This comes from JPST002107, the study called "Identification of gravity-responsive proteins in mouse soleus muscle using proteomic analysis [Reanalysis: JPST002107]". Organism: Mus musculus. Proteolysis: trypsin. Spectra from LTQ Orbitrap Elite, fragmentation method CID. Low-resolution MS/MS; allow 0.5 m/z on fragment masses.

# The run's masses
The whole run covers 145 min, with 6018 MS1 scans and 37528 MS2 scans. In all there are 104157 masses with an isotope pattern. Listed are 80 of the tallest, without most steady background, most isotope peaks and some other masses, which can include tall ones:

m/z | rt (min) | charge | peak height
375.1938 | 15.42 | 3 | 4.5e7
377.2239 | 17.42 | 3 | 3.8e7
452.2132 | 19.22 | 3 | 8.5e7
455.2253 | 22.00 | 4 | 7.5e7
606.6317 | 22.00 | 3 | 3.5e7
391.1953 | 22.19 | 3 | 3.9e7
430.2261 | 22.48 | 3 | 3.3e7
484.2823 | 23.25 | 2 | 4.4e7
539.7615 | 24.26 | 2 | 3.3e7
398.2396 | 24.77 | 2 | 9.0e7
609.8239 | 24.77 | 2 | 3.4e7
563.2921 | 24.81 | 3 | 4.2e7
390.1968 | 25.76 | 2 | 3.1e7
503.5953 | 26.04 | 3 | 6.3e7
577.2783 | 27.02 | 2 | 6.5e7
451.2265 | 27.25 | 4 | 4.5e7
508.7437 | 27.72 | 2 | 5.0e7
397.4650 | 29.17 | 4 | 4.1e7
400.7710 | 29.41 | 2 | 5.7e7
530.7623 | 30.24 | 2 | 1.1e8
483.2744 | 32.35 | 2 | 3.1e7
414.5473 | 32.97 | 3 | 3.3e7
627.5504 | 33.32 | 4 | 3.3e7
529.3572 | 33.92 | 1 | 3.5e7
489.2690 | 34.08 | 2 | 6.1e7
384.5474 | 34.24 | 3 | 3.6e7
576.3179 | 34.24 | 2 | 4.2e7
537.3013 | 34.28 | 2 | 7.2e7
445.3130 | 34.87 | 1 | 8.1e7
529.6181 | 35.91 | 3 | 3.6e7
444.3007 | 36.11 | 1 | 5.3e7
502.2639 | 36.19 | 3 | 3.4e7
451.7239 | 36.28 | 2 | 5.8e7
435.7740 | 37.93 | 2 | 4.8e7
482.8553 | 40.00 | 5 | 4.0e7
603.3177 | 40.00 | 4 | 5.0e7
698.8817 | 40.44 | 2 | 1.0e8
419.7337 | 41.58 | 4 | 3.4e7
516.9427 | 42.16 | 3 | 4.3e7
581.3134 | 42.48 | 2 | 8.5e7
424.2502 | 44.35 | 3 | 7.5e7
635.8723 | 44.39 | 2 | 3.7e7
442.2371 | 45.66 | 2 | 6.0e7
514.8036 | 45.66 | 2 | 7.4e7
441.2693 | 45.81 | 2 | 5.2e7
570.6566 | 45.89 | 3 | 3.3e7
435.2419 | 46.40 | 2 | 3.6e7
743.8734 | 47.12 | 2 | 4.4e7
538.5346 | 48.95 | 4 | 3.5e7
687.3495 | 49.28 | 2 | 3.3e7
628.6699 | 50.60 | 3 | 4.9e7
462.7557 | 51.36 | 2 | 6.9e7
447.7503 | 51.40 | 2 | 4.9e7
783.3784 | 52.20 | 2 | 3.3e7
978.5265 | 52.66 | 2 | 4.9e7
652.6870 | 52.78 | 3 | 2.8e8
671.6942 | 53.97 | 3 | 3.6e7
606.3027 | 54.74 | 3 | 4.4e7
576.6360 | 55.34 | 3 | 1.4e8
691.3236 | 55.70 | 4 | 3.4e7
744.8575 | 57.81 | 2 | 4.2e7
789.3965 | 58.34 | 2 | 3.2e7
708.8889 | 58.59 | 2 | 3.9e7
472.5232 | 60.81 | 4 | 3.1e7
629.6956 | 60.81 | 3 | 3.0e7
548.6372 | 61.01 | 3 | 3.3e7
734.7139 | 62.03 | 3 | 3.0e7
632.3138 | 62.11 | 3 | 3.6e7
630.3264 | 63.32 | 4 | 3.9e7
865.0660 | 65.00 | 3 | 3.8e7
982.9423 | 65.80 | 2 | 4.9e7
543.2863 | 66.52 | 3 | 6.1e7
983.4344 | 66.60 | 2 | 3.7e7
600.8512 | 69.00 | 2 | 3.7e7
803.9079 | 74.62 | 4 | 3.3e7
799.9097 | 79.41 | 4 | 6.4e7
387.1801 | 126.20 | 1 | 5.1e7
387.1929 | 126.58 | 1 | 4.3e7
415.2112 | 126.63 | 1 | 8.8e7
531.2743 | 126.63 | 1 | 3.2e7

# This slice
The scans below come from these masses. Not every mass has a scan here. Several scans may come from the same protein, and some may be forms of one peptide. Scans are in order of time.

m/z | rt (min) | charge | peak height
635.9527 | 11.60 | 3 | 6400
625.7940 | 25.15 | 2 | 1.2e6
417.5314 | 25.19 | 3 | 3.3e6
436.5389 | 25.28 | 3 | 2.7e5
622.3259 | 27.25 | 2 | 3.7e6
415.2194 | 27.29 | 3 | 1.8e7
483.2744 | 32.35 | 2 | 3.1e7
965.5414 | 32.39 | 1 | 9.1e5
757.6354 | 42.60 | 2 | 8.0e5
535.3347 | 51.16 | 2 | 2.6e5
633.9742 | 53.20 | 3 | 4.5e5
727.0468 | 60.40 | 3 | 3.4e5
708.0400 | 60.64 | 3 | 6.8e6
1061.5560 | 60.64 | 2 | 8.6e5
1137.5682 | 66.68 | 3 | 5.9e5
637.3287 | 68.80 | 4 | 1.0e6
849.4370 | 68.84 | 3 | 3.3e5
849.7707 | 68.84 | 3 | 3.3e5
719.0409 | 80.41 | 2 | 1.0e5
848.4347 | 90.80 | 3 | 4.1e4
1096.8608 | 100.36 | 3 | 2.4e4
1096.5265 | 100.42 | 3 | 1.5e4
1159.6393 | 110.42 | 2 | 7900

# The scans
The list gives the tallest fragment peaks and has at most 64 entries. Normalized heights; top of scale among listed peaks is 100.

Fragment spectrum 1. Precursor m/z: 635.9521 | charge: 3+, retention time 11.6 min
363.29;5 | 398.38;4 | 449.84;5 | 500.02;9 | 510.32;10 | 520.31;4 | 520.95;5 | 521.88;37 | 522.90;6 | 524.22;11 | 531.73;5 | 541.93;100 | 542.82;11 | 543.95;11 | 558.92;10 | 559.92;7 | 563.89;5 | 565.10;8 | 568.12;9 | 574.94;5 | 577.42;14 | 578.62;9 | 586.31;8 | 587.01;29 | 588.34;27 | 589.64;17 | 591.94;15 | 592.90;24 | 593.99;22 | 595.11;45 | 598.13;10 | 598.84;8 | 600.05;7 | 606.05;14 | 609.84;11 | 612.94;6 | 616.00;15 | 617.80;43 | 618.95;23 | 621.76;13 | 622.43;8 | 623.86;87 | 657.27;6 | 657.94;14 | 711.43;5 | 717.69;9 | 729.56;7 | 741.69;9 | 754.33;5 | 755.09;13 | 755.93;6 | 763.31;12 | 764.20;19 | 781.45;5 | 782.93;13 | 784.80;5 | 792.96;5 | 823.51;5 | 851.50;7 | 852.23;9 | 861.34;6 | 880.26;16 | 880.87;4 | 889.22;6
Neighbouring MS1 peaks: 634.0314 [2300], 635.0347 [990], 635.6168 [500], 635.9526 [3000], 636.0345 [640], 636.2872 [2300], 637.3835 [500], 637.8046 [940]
Possible identities:
#1 [Carbamidomethyl]-AAGHGHEHGHEHGHGHGK	0.60
#2 AAGHGH[Carbamidomethyl]EHGHEHGHGHGK	0.05
#3 AAGH[Carbamidomethyl]GHEHGHEHGHGHGK	0.05
#4 AAGHGHEHGH[Carbamidomethyl]EHGHGHGK	0.05
The fragments leave the site open.
What each peak is (best match):
b6: 588.34
b11^2: 589.64
y11^2: 595.11
b12^2: 657.94
b14^2: 755.09
b16^2: 852.23

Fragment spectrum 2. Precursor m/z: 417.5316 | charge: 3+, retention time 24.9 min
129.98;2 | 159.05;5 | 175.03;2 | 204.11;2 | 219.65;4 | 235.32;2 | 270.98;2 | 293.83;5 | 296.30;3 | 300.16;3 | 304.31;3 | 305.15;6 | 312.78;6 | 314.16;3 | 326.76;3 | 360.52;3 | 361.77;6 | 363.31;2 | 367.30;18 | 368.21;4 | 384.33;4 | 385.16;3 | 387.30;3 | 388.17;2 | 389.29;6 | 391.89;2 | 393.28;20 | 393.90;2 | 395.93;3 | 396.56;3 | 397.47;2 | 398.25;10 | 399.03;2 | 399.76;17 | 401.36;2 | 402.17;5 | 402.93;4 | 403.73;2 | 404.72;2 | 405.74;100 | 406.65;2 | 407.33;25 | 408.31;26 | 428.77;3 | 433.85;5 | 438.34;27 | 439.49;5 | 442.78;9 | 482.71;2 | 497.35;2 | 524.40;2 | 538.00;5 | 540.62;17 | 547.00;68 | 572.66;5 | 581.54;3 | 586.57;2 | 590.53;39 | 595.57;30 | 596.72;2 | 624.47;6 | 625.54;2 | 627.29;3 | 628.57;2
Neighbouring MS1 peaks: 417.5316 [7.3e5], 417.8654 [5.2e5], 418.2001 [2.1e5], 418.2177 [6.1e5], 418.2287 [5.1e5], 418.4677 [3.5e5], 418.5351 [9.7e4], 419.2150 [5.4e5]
Possible identities:
#1 ASTHETWAYGK	0.99
What each peak is:
y2: 204.11
y5^2: 312.78
y3: 367.30
y3 iso1: 368.21
b7-H2O^2: 398.25
b7^2: 407.33
y4: 438.34
y4 iso1: 439.49
b8^2: 442.78
y9^2: 547.00
y10^2: 590.53
y5: 624.47
y5 iso1: 625.54
b6: 627.29

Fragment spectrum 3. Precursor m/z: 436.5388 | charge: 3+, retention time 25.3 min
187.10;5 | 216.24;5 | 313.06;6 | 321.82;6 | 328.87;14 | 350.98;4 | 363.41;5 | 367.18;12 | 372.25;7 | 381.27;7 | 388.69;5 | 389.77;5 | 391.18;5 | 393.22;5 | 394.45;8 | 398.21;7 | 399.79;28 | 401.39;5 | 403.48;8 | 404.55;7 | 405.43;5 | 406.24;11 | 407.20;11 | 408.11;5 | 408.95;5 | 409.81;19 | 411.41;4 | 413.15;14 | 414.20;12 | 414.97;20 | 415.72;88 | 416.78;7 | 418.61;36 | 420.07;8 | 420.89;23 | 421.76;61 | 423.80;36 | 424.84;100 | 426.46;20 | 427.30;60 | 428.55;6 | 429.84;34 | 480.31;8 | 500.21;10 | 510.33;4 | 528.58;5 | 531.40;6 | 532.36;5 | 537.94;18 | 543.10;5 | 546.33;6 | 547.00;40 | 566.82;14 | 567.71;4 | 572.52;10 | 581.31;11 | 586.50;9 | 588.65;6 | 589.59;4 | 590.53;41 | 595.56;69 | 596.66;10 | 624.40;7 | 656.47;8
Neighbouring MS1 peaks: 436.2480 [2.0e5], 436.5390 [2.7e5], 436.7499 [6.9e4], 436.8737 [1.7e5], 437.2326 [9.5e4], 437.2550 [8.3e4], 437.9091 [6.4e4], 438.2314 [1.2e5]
Against scan 2, this peptide measures about 57.02 Da heavier. Recurring here: scan 2's y3, y5, y9^2 and y10^2.
Possible identities:
#1 [Carbamidomethyl]-ASTHETWAYGK	0.80
What each peak is:
b2: 216.24
y3: 367.18
y9^2: 547.00
b10^2 or y10-H2O^2: 581.31
y10^2: 590.53
y5: 624.40

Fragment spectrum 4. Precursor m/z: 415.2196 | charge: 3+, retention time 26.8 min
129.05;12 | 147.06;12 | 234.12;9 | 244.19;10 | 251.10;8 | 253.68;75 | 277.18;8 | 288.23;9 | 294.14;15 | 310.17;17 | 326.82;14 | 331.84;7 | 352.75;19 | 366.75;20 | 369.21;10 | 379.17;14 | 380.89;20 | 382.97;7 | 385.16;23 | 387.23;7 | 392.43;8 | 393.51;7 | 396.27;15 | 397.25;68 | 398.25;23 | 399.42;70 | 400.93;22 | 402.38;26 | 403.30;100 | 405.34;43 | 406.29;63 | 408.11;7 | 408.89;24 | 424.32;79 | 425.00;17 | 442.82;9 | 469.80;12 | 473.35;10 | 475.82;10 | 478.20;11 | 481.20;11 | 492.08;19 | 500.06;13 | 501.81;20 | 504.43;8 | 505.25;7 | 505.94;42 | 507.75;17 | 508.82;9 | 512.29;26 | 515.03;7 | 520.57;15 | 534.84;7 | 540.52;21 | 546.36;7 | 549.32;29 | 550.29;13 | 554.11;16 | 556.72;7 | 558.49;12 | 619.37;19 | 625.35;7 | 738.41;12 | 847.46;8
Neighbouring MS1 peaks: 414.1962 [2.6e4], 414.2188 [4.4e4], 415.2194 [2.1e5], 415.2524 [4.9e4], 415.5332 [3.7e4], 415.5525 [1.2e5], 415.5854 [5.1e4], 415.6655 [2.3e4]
Possible identities:
#1 HRPDLIDYSK	0.99
What each peak is:
y1-H2O: 129.05
y1: 147.06
y2: 234.12
b4^2: 253.68
b2: 294.14
b5^2: 310.17
b6^2 or b9^3: 366.75
y3-H2O: 379.17
y3: 397.25
y3 iso1: 398.25
b7^2: 424.32
y8^2: 475.82
b8^2: 505.94
y4: 512.29
b9-H2O^2: 540.52
b9^2: 549.32
y9^2: 554.11
b5: 619.37
y5: 625.35
y6: 738.41
b7: 847.46

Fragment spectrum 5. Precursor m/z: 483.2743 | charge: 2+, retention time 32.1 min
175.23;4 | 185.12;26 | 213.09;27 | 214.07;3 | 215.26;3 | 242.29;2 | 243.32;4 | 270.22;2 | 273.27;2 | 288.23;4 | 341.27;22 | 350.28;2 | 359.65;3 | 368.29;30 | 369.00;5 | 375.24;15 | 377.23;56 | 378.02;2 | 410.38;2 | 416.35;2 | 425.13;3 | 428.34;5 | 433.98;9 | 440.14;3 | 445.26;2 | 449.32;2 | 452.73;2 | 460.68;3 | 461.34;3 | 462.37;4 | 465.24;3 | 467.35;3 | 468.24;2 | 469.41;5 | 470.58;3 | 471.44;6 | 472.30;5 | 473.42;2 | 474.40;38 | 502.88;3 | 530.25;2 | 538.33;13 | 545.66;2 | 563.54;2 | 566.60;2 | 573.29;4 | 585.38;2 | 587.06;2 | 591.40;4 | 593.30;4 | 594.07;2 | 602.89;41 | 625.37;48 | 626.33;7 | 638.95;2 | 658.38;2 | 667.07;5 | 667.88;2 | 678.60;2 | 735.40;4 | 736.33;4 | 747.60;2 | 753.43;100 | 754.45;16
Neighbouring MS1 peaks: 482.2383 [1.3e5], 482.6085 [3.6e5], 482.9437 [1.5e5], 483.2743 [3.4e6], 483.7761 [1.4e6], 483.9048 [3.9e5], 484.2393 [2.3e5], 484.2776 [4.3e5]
Possible identities:
#1 VIQSYSIR	0.99
What each peak is:
y1: 175.23
a2: 185.12
b2: 213.09
y2: 288.23
b3: 341.27
y6-H2O^2: 368.29
y3: 375.24
y6^2: 377.23
b4: 428.34
y7^2: 433.98
precursor-H2O^2: 474.40
y4: 538.33
b5-H2O: 573.29
b5: 591.40
y5: 625.37
y5 iso1: 626.33
y6-H2O: 735.40
y6: 753.43
y6 iso1: 754.45

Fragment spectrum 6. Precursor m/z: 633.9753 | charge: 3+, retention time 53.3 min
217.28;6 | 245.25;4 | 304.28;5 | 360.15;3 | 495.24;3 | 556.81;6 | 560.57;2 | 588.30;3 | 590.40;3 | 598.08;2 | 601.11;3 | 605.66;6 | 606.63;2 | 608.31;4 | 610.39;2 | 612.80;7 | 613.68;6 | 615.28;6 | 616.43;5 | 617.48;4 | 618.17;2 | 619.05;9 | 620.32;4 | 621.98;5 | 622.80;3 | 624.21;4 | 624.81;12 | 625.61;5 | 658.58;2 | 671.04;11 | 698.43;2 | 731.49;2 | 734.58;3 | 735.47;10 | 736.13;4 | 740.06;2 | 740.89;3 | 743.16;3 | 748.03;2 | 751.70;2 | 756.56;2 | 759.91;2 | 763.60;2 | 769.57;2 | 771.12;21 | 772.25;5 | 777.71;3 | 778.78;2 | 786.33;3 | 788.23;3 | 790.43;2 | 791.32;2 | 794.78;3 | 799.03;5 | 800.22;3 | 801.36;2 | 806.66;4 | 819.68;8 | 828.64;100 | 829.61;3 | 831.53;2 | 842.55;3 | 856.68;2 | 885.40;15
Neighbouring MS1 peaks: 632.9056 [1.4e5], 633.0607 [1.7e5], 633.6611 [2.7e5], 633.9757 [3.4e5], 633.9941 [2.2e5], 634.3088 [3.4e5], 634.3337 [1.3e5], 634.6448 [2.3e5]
Possible identities: no reliable match

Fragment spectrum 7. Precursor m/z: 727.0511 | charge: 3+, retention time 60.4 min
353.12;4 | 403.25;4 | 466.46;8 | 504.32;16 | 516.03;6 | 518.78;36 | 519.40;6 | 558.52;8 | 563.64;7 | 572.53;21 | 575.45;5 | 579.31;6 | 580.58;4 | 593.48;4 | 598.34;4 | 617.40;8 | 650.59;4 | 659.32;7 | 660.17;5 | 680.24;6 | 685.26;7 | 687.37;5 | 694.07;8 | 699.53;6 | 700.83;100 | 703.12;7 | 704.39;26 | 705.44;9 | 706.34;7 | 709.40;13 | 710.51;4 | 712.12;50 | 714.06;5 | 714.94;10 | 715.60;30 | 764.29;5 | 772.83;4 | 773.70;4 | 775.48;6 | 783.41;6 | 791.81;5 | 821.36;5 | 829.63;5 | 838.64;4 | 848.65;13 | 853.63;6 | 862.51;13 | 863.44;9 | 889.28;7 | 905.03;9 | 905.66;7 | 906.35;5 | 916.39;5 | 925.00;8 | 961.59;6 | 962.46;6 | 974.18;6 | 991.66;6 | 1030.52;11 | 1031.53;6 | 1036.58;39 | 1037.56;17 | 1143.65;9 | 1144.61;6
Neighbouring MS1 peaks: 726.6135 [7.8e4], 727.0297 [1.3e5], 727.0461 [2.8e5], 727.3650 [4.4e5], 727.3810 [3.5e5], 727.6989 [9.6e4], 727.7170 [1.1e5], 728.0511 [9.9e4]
Possible identities:
#1 EQILLQK[Carbamidomethyl]DYESASLTEVR	0.15
#2 EQILLQKDYE[Carbamidomethyl]SASLTEVR	0.10
#3 EQILLQKD[Carbamidomethyl]YESASLTEVR	0.10
The fragments leave the site open.
What each peak is (best match):
y3: 403.25
y4: 504.32
y5: 617.40
b11-H2O^2: 694.07
b11^2: 703.12
y6: 704.39
y6 iso1: 705.44
y7: 775.48
b14^2: 838.64
y14^2: 848.65
y8: 862.51
y15^2: 905.03
y16^2: 961.59
y9: 991.66

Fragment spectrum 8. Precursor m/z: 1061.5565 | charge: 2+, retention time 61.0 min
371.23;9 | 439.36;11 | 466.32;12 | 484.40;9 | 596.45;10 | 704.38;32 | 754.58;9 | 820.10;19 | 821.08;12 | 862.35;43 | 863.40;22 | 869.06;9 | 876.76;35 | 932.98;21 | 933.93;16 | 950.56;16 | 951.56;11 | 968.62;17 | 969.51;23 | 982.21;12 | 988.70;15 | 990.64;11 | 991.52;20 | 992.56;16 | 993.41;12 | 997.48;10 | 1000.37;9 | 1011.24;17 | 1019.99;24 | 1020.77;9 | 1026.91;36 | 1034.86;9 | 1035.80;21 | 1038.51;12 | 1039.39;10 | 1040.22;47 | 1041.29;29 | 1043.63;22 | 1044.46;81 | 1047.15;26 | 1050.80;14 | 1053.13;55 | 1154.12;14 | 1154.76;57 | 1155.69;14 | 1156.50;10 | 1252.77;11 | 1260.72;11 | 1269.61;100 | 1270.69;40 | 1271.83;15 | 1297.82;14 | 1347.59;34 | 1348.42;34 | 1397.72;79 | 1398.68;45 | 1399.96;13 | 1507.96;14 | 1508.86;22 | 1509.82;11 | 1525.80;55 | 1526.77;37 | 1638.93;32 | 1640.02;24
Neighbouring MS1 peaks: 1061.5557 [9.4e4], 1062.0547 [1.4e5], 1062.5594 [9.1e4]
Possible identities:
#1 EQILLQKDYESASLTEVR	0.99
What each peak is:
b3: 371.23
b4-H2O: 466.32
b4: 484.40
y6: 704.38
y14^2: 820.10
y8: 862.35
y8 iso1: 863.40
y15^2: 876.76
y16^2: 932.98
b8-H2O: 950.56
b8: 968.62
y9: 991.52
y9 iso1: 992.56
y10: 1154.76
y10 iso1: 1155.69
b10: 1260.72
y11: 1269.61
y11 iso1: 1270.69
b11: 1347.59
b11 iso1: 1348.42
y12: 1397.72
y12 iso1: 1398.68
y13: 1525.80
y13 iso1: 1526.77
y14: 1638.93
y14 iso1: 1640.02

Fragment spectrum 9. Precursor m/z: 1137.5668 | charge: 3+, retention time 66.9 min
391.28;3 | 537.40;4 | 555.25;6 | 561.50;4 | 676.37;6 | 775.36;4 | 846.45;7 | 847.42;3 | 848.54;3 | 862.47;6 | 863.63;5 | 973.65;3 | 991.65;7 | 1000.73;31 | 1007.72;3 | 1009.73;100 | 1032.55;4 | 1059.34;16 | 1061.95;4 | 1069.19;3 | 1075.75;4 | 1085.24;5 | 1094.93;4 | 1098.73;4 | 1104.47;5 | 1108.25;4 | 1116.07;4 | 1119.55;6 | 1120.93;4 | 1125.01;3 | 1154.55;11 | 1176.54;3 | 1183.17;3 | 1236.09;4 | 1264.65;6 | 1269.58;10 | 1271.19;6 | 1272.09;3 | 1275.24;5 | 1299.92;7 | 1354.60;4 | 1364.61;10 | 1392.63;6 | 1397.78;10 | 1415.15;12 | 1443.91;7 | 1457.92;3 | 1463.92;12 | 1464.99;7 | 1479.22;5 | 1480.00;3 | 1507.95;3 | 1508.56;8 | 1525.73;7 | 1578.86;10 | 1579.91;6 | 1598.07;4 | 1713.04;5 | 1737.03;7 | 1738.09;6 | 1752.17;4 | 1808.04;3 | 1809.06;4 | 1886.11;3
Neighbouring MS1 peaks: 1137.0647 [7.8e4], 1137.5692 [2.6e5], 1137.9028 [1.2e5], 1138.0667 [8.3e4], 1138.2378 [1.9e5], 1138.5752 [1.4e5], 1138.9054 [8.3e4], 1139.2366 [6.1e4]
Possible identities:
#1 [Carbamidomethyl]-ASTHETWAYGKEQILLQKDYESASLTEVR	0.45
#2 ASTH[Carbamidomethyl]ETWAYGKEQILLQKDYESASLTEVR	0.15
The fragments leave the site open.
What each peak is (best match):
a5: 555.25
y7: 775.36
y8: 862.47
b17^2: 1007.72
b9: 1104.47
y10: 1154.55
y11: 1269.58
y22^2: 1271.19
b21^2: 1275.24
y23^2: 1364.61
b24^2 or y12: 1397.78
y24^2: 1415.15
y25^2: 1479.22
y13-NH3: 1508.56
y13: 1525.73

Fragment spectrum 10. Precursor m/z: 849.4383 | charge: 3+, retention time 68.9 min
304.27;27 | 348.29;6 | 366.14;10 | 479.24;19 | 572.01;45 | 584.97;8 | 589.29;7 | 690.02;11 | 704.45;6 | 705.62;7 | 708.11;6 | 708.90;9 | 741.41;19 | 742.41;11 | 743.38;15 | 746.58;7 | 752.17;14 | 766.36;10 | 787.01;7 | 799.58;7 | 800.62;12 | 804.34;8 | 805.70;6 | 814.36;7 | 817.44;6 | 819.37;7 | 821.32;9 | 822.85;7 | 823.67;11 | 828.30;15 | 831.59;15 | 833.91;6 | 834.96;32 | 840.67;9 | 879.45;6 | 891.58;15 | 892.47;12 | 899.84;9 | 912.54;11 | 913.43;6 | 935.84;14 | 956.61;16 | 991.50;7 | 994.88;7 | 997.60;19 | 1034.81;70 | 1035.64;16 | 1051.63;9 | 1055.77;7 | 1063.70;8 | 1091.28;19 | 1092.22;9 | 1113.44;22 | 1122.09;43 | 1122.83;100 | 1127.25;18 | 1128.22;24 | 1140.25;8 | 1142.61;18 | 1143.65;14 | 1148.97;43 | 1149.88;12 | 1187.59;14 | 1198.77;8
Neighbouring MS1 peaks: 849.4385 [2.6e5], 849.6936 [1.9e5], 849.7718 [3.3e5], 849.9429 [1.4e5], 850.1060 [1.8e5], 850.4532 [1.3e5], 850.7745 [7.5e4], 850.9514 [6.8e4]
Possible identities:
#1 HLDIPKMLDAEDIVNTPKPDER	0.99
What each peak is:
y2: 304.27
b3-H2O: 348.29
b3: 366.14
b4: 479.24
y10^2: 584.97
b12^2: 690.02
b6: 704.45
y6: 741.41
b13^2: 746.58
y20^3: 766.36
b14-H2O^2: 787.01
b7-H2O: 817.44
y8: 956.61
y18^2: 1034.81
b9: 1063.70
y19^2: 1091.28
b20^2: 1122.09
y20^2: 1148.97

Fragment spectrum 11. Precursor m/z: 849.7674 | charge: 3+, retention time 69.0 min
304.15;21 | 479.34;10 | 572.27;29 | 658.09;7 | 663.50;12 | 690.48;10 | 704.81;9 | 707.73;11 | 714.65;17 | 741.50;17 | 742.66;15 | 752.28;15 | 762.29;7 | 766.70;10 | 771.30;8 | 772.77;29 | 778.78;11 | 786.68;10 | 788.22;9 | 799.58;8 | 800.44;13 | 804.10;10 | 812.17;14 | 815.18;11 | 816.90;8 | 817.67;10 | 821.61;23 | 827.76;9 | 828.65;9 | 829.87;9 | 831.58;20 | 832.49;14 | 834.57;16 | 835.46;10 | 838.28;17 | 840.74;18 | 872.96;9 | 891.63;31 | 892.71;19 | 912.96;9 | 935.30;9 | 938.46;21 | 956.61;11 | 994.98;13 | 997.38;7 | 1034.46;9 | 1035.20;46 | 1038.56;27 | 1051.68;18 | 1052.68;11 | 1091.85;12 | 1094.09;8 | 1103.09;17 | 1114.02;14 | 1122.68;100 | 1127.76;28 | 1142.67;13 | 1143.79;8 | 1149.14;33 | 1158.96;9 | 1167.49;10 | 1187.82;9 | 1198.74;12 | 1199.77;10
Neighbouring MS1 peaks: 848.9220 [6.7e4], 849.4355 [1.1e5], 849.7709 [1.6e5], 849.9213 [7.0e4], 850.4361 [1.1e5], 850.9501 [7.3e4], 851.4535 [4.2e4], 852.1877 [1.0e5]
Possible identities: not identified

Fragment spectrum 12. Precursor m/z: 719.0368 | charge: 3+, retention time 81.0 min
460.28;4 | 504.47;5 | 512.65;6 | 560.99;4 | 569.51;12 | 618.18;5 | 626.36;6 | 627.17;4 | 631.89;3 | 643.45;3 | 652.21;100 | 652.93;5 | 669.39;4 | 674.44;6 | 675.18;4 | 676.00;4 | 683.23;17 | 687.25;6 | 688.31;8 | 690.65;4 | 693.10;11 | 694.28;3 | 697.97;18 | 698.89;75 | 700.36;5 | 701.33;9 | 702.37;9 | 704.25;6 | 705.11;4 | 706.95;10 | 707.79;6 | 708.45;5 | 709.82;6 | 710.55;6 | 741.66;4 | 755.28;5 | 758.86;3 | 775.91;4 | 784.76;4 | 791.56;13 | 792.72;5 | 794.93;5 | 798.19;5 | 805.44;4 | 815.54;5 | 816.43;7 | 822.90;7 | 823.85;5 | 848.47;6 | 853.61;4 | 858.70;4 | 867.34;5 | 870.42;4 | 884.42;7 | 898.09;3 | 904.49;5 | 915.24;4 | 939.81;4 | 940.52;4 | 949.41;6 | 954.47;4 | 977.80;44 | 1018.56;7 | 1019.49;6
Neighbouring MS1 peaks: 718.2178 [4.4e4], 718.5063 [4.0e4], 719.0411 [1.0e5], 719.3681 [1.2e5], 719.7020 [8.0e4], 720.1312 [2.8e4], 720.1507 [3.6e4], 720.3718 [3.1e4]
Possible identities:
#1 [Carbamidomethyl]-LNKDDPIGNINLAMEIAEK	0.25
#2 LNK[Carbamidomethyl]DDPIGNINLAMEIAEK	0.10
The fragments leave the site open.
What each peak is (best match):
y4: 460.28
b10^2: 569.51
y12^2: 652.21
b12^2: 683.23
y7: 791.56
y7 iso1: 792.72
y8: 904.49
y9: 1018.56

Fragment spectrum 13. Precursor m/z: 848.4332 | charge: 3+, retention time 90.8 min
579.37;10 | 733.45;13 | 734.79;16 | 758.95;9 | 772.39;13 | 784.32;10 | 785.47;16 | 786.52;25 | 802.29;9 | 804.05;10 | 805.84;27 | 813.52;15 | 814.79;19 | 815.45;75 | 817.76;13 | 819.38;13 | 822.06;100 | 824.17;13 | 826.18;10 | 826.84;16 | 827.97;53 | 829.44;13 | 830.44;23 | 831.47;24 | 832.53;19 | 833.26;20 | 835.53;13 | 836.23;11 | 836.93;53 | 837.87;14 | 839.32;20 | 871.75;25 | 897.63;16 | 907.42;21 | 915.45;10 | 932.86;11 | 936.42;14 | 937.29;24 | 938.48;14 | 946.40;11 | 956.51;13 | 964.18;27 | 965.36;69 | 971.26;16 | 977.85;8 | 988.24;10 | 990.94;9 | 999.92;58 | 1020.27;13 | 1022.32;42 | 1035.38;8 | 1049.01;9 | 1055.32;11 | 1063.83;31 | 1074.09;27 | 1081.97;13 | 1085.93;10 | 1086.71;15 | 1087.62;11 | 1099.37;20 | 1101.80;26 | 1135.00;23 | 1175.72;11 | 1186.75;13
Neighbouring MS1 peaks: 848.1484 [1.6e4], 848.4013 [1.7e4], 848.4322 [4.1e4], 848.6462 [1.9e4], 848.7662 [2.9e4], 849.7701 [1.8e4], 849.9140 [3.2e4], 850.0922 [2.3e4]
Possible identities:
#1 QFAAQANAIGPWIQNK[Carbamidomethyl]MEEIAR	0.30
#2 QFAAQANAIGPWIQNKM[Carbamidomethyl]EEIAR	0.20
#3 QFAAQANAIGPWIQNKME[Carbamidomethyl]EIAR	0.10
#4 QFAAQANAIGPWIQNKMEE[Carbamidomethyl]IAR	0.10
The fragments leave the site open.
What each peak is (best match):
b8-H2O: 784.32
y12^2: 786.52
b8: 802.29
y14^2: 871.75
b9 or y7-H2O: 915.45
y16^2 or b17^2: 964.18
y17^2: 999.92
y18^2: 1063.83
y19^2: 1099.37
y9: 1175.72

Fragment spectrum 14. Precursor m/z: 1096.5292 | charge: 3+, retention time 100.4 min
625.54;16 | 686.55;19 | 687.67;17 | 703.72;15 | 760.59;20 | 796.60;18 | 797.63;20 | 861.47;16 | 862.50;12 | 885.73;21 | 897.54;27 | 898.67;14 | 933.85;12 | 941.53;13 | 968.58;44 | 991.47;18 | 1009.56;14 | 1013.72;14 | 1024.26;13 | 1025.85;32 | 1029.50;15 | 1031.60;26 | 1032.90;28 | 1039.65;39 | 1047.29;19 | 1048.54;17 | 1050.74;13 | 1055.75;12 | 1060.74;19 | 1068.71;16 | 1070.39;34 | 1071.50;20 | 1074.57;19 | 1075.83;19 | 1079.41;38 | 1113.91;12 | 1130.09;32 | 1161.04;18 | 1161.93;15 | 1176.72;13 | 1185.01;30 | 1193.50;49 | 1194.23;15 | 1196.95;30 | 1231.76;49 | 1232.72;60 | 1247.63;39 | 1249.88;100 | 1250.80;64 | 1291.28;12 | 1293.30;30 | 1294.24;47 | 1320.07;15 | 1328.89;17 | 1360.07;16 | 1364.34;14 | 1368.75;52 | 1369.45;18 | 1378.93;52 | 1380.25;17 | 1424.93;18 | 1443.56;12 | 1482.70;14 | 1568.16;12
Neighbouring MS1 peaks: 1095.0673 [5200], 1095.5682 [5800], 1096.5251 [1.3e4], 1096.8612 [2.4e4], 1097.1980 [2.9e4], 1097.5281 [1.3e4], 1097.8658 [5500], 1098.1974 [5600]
Possible identities:
#1 GSLFQVASLQDC[Carbamidomethyl]FLQQSEPLAATSTGDFNR	0.90
What each peak is:
y12^2: 625.54
b7-NH3: 686.55
y7: 796.60
y15^2: 797.63
y16^2: 861.47
y8: 897.54
y8 iso1: 898.67
y9: 968.58
b10-H2O: 1013.72
b10: 1031.60
y10: 1039.65
b19^2: 1068.71
b21^2: 1161.04
y21^2: 1193.50
y12 or y22^2: 1249.88
y23^2: 1293.30
y24^2: 1328.89
b26^2 or y25-H2O^2: 1369.45
y13: 1378.93

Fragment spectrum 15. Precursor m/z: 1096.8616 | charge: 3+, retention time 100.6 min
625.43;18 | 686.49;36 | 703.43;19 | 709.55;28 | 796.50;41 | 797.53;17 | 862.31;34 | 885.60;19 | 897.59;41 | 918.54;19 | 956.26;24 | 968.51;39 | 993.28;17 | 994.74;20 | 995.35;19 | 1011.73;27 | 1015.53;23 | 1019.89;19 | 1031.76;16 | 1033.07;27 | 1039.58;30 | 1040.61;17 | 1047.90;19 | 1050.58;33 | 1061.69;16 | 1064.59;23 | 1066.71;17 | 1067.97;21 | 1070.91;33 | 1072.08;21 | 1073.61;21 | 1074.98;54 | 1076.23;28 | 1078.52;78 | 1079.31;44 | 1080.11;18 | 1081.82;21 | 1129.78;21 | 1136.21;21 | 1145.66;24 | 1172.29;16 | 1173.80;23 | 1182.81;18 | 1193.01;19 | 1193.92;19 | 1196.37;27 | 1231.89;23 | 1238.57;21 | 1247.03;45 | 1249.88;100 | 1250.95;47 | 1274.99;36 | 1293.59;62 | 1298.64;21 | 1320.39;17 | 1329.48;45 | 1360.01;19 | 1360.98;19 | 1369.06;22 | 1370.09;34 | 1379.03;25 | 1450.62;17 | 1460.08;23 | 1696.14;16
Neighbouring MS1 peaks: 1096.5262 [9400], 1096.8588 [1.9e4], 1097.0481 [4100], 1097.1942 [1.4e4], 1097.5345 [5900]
Relative to scan 14, this peptide measures about 1.00 Da heavier. Shared peaks include scan 14's b10, y7, y8, y9, y10, y12^2, y21^2 and y23^2.
Possible identities:
#1 GSLFQVASLQDC[Carbamidomethyl]FLQ[Deamidated]QSEPLAATSTGDFNR	0.55
#2 GSLFQVASLQDC[Carbamidomethyl]FLQQSEPLAATSTGDFNR via the M+1 peak	0.20
#3 GSLFQVASLQDC[Carbamidomethyl]FLQQ[Deamidated]SEPLAATSTGDFNR	0.15
What each peak is (best match):
y12^2: 625.43
b7-NH3: 686.49
b7: 703.43
y6: 709.55
y7: 796.50
y16^2: 862.31
b9-H2O: 885.60
y8: 897.59
y17^2: 918.54
b17^2: 956.26
y9: 968.51
b18-H2O^2: 1011.73
b10: 1031.76
y10: 1039.58
y10 iso1: 1040.61
y20^2 or b11-NH3: 1129.78
y21^2: 1193.92
b23^2: 1247.03
y12: 1249.88
y12 iso1: 1250.95
y23^2: 1293.59
y24-H2O^2: 1320.39
y24^2: 1329.48
b26^2: 1370.09
y25^2 or y13: 1379.03
b15: 1696.14

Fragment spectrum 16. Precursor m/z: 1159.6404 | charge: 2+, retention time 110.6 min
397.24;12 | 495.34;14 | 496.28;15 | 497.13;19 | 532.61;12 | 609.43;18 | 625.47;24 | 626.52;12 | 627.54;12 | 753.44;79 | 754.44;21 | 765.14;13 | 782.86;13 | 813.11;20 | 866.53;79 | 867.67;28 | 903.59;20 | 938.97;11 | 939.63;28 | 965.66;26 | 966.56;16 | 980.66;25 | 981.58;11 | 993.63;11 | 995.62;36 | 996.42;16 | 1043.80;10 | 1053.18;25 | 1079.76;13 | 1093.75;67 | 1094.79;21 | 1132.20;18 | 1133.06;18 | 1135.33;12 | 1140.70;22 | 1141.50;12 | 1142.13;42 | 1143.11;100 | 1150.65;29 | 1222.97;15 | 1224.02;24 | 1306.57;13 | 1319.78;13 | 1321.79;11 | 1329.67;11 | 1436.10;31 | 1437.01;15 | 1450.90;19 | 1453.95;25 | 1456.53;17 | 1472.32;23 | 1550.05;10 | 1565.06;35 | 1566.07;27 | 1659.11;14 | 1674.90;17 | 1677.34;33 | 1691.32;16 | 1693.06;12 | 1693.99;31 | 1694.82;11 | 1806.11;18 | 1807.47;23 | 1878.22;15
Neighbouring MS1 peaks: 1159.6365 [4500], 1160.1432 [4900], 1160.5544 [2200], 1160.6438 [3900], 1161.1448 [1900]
Compared with scan 5, this peptide measures about 1352.73 Da heavier. Shared peaks include that scan's y5 and y6. Moved by the same mass: that scan's b3 to 1693.99 (b15 here).
Possible identities:
#1 QSILAIQNEVEKVIQSYSIR	0.99
What each peak is:
b5-H2O: 495.34
b5-NH3: 496.28
b6-NH3: 609.43
y5: 625.47
y6: 753.44
y7: 866.53
y7 iso1: 867.67
y15^2: 903.59
y8: 965.66
y8 iso1: 966.56
b9-NH3: 980.66
b9-NH3 iso1: 981.58
y17^2: 995.62
b10-NH3: 1079.76
y9: 1093.75
y9 iso1: 1094.79
precursor-H2O^2: 1150.65
y10: 1222.97
y11: 1321.79
y12: 1450.90
y13: 1565.06
y14-H2O: 1674.90
y14: 1693.06
b15: 1693.99
b15 iso1: 1694.82
y15: 1806.11

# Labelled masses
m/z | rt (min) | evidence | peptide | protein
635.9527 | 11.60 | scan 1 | [Carbamidomethyl]-AAGHGHEHGHEHGHGHGK (uncertain) | Ndufb3, if the peptide is right
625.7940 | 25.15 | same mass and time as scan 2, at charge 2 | ASTHETWAYGK | Actn2
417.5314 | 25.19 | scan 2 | ASTHETWAYGK | Actn2
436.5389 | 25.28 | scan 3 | [Carbamidomethyl]-ASTHETWAYGK (uncertain) | Actn2, if the peptide is right
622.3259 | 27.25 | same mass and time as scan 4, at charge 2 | HRPDLIDYSK | Actn2
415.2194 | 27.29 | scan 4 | HRPDLIDYSK | Actn2
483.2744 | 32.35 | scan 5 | VIQSYSIR | Actn2
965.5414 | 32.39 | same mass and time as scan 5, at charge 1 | VIQSYSIR | Actn2
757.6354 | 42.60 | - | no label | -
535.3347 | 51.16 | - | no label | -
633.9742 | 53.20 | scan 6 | no label | -
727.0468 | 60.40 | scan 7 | EQILLQK[Carbamidomethyl]DYESASLTEVR (only a guess) | Actn2, if the peptide is right
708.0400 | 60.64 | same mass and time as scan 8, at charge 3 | EQILLQKDYESASLTEVR | Actn2
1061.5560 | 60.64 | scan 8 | EQILLQKDYESASLTEVR | Actn2
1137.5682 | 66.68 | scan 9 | [Carbamidomethyl]-ASTHETWAYGKEQILLQKDYESASLTEVR (only a guess) | Actn2, if the peptide is right
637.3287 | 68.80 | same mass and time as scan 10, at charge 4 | HLDIPKMLDAEDIVNTPKPDER | Actn2
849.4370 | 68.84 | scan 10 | HLDIPKMLDAEDIVNTPKPDER | Actn2
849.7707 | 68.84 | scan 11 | no label | -
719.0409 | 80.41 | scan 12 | [Carbamidomethyl]-LNKDDPIGNINLAMEIAEK (only a guess) | Actn2, if the peptide is right
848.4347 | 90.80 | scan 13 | QFAAQANAIGPWIQNK[Carbamidomethyl]MEEIAR (only a guess) | Actn2, if the peptide is right
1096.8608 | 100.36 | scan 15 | GSLFQVASLQDC[Carbamidomethyl]FLQ[Deamidated]QSEPLAATSTGDFNR (modification uncertain) | Thbs4
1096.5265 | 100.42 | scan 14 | GSLFQVASLQDC[Carbamidomethyl]FLQQSEPLAATSTGDFNR | Thbs4
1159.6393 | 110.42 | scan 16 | QSILAIQNEVEKVIQSYSIR | Actn2

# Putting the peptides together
- Scans 2, 4, 5, 8, 10 and 16: 6 peptides of Alpha-actinin-2 (Actn2, Q9JI91). These scans cover residues 193-202, 222-243, 410-438 and 573-592 of its 894 residues. Scans 3, 7, 9, 12 and 13 may belong here too.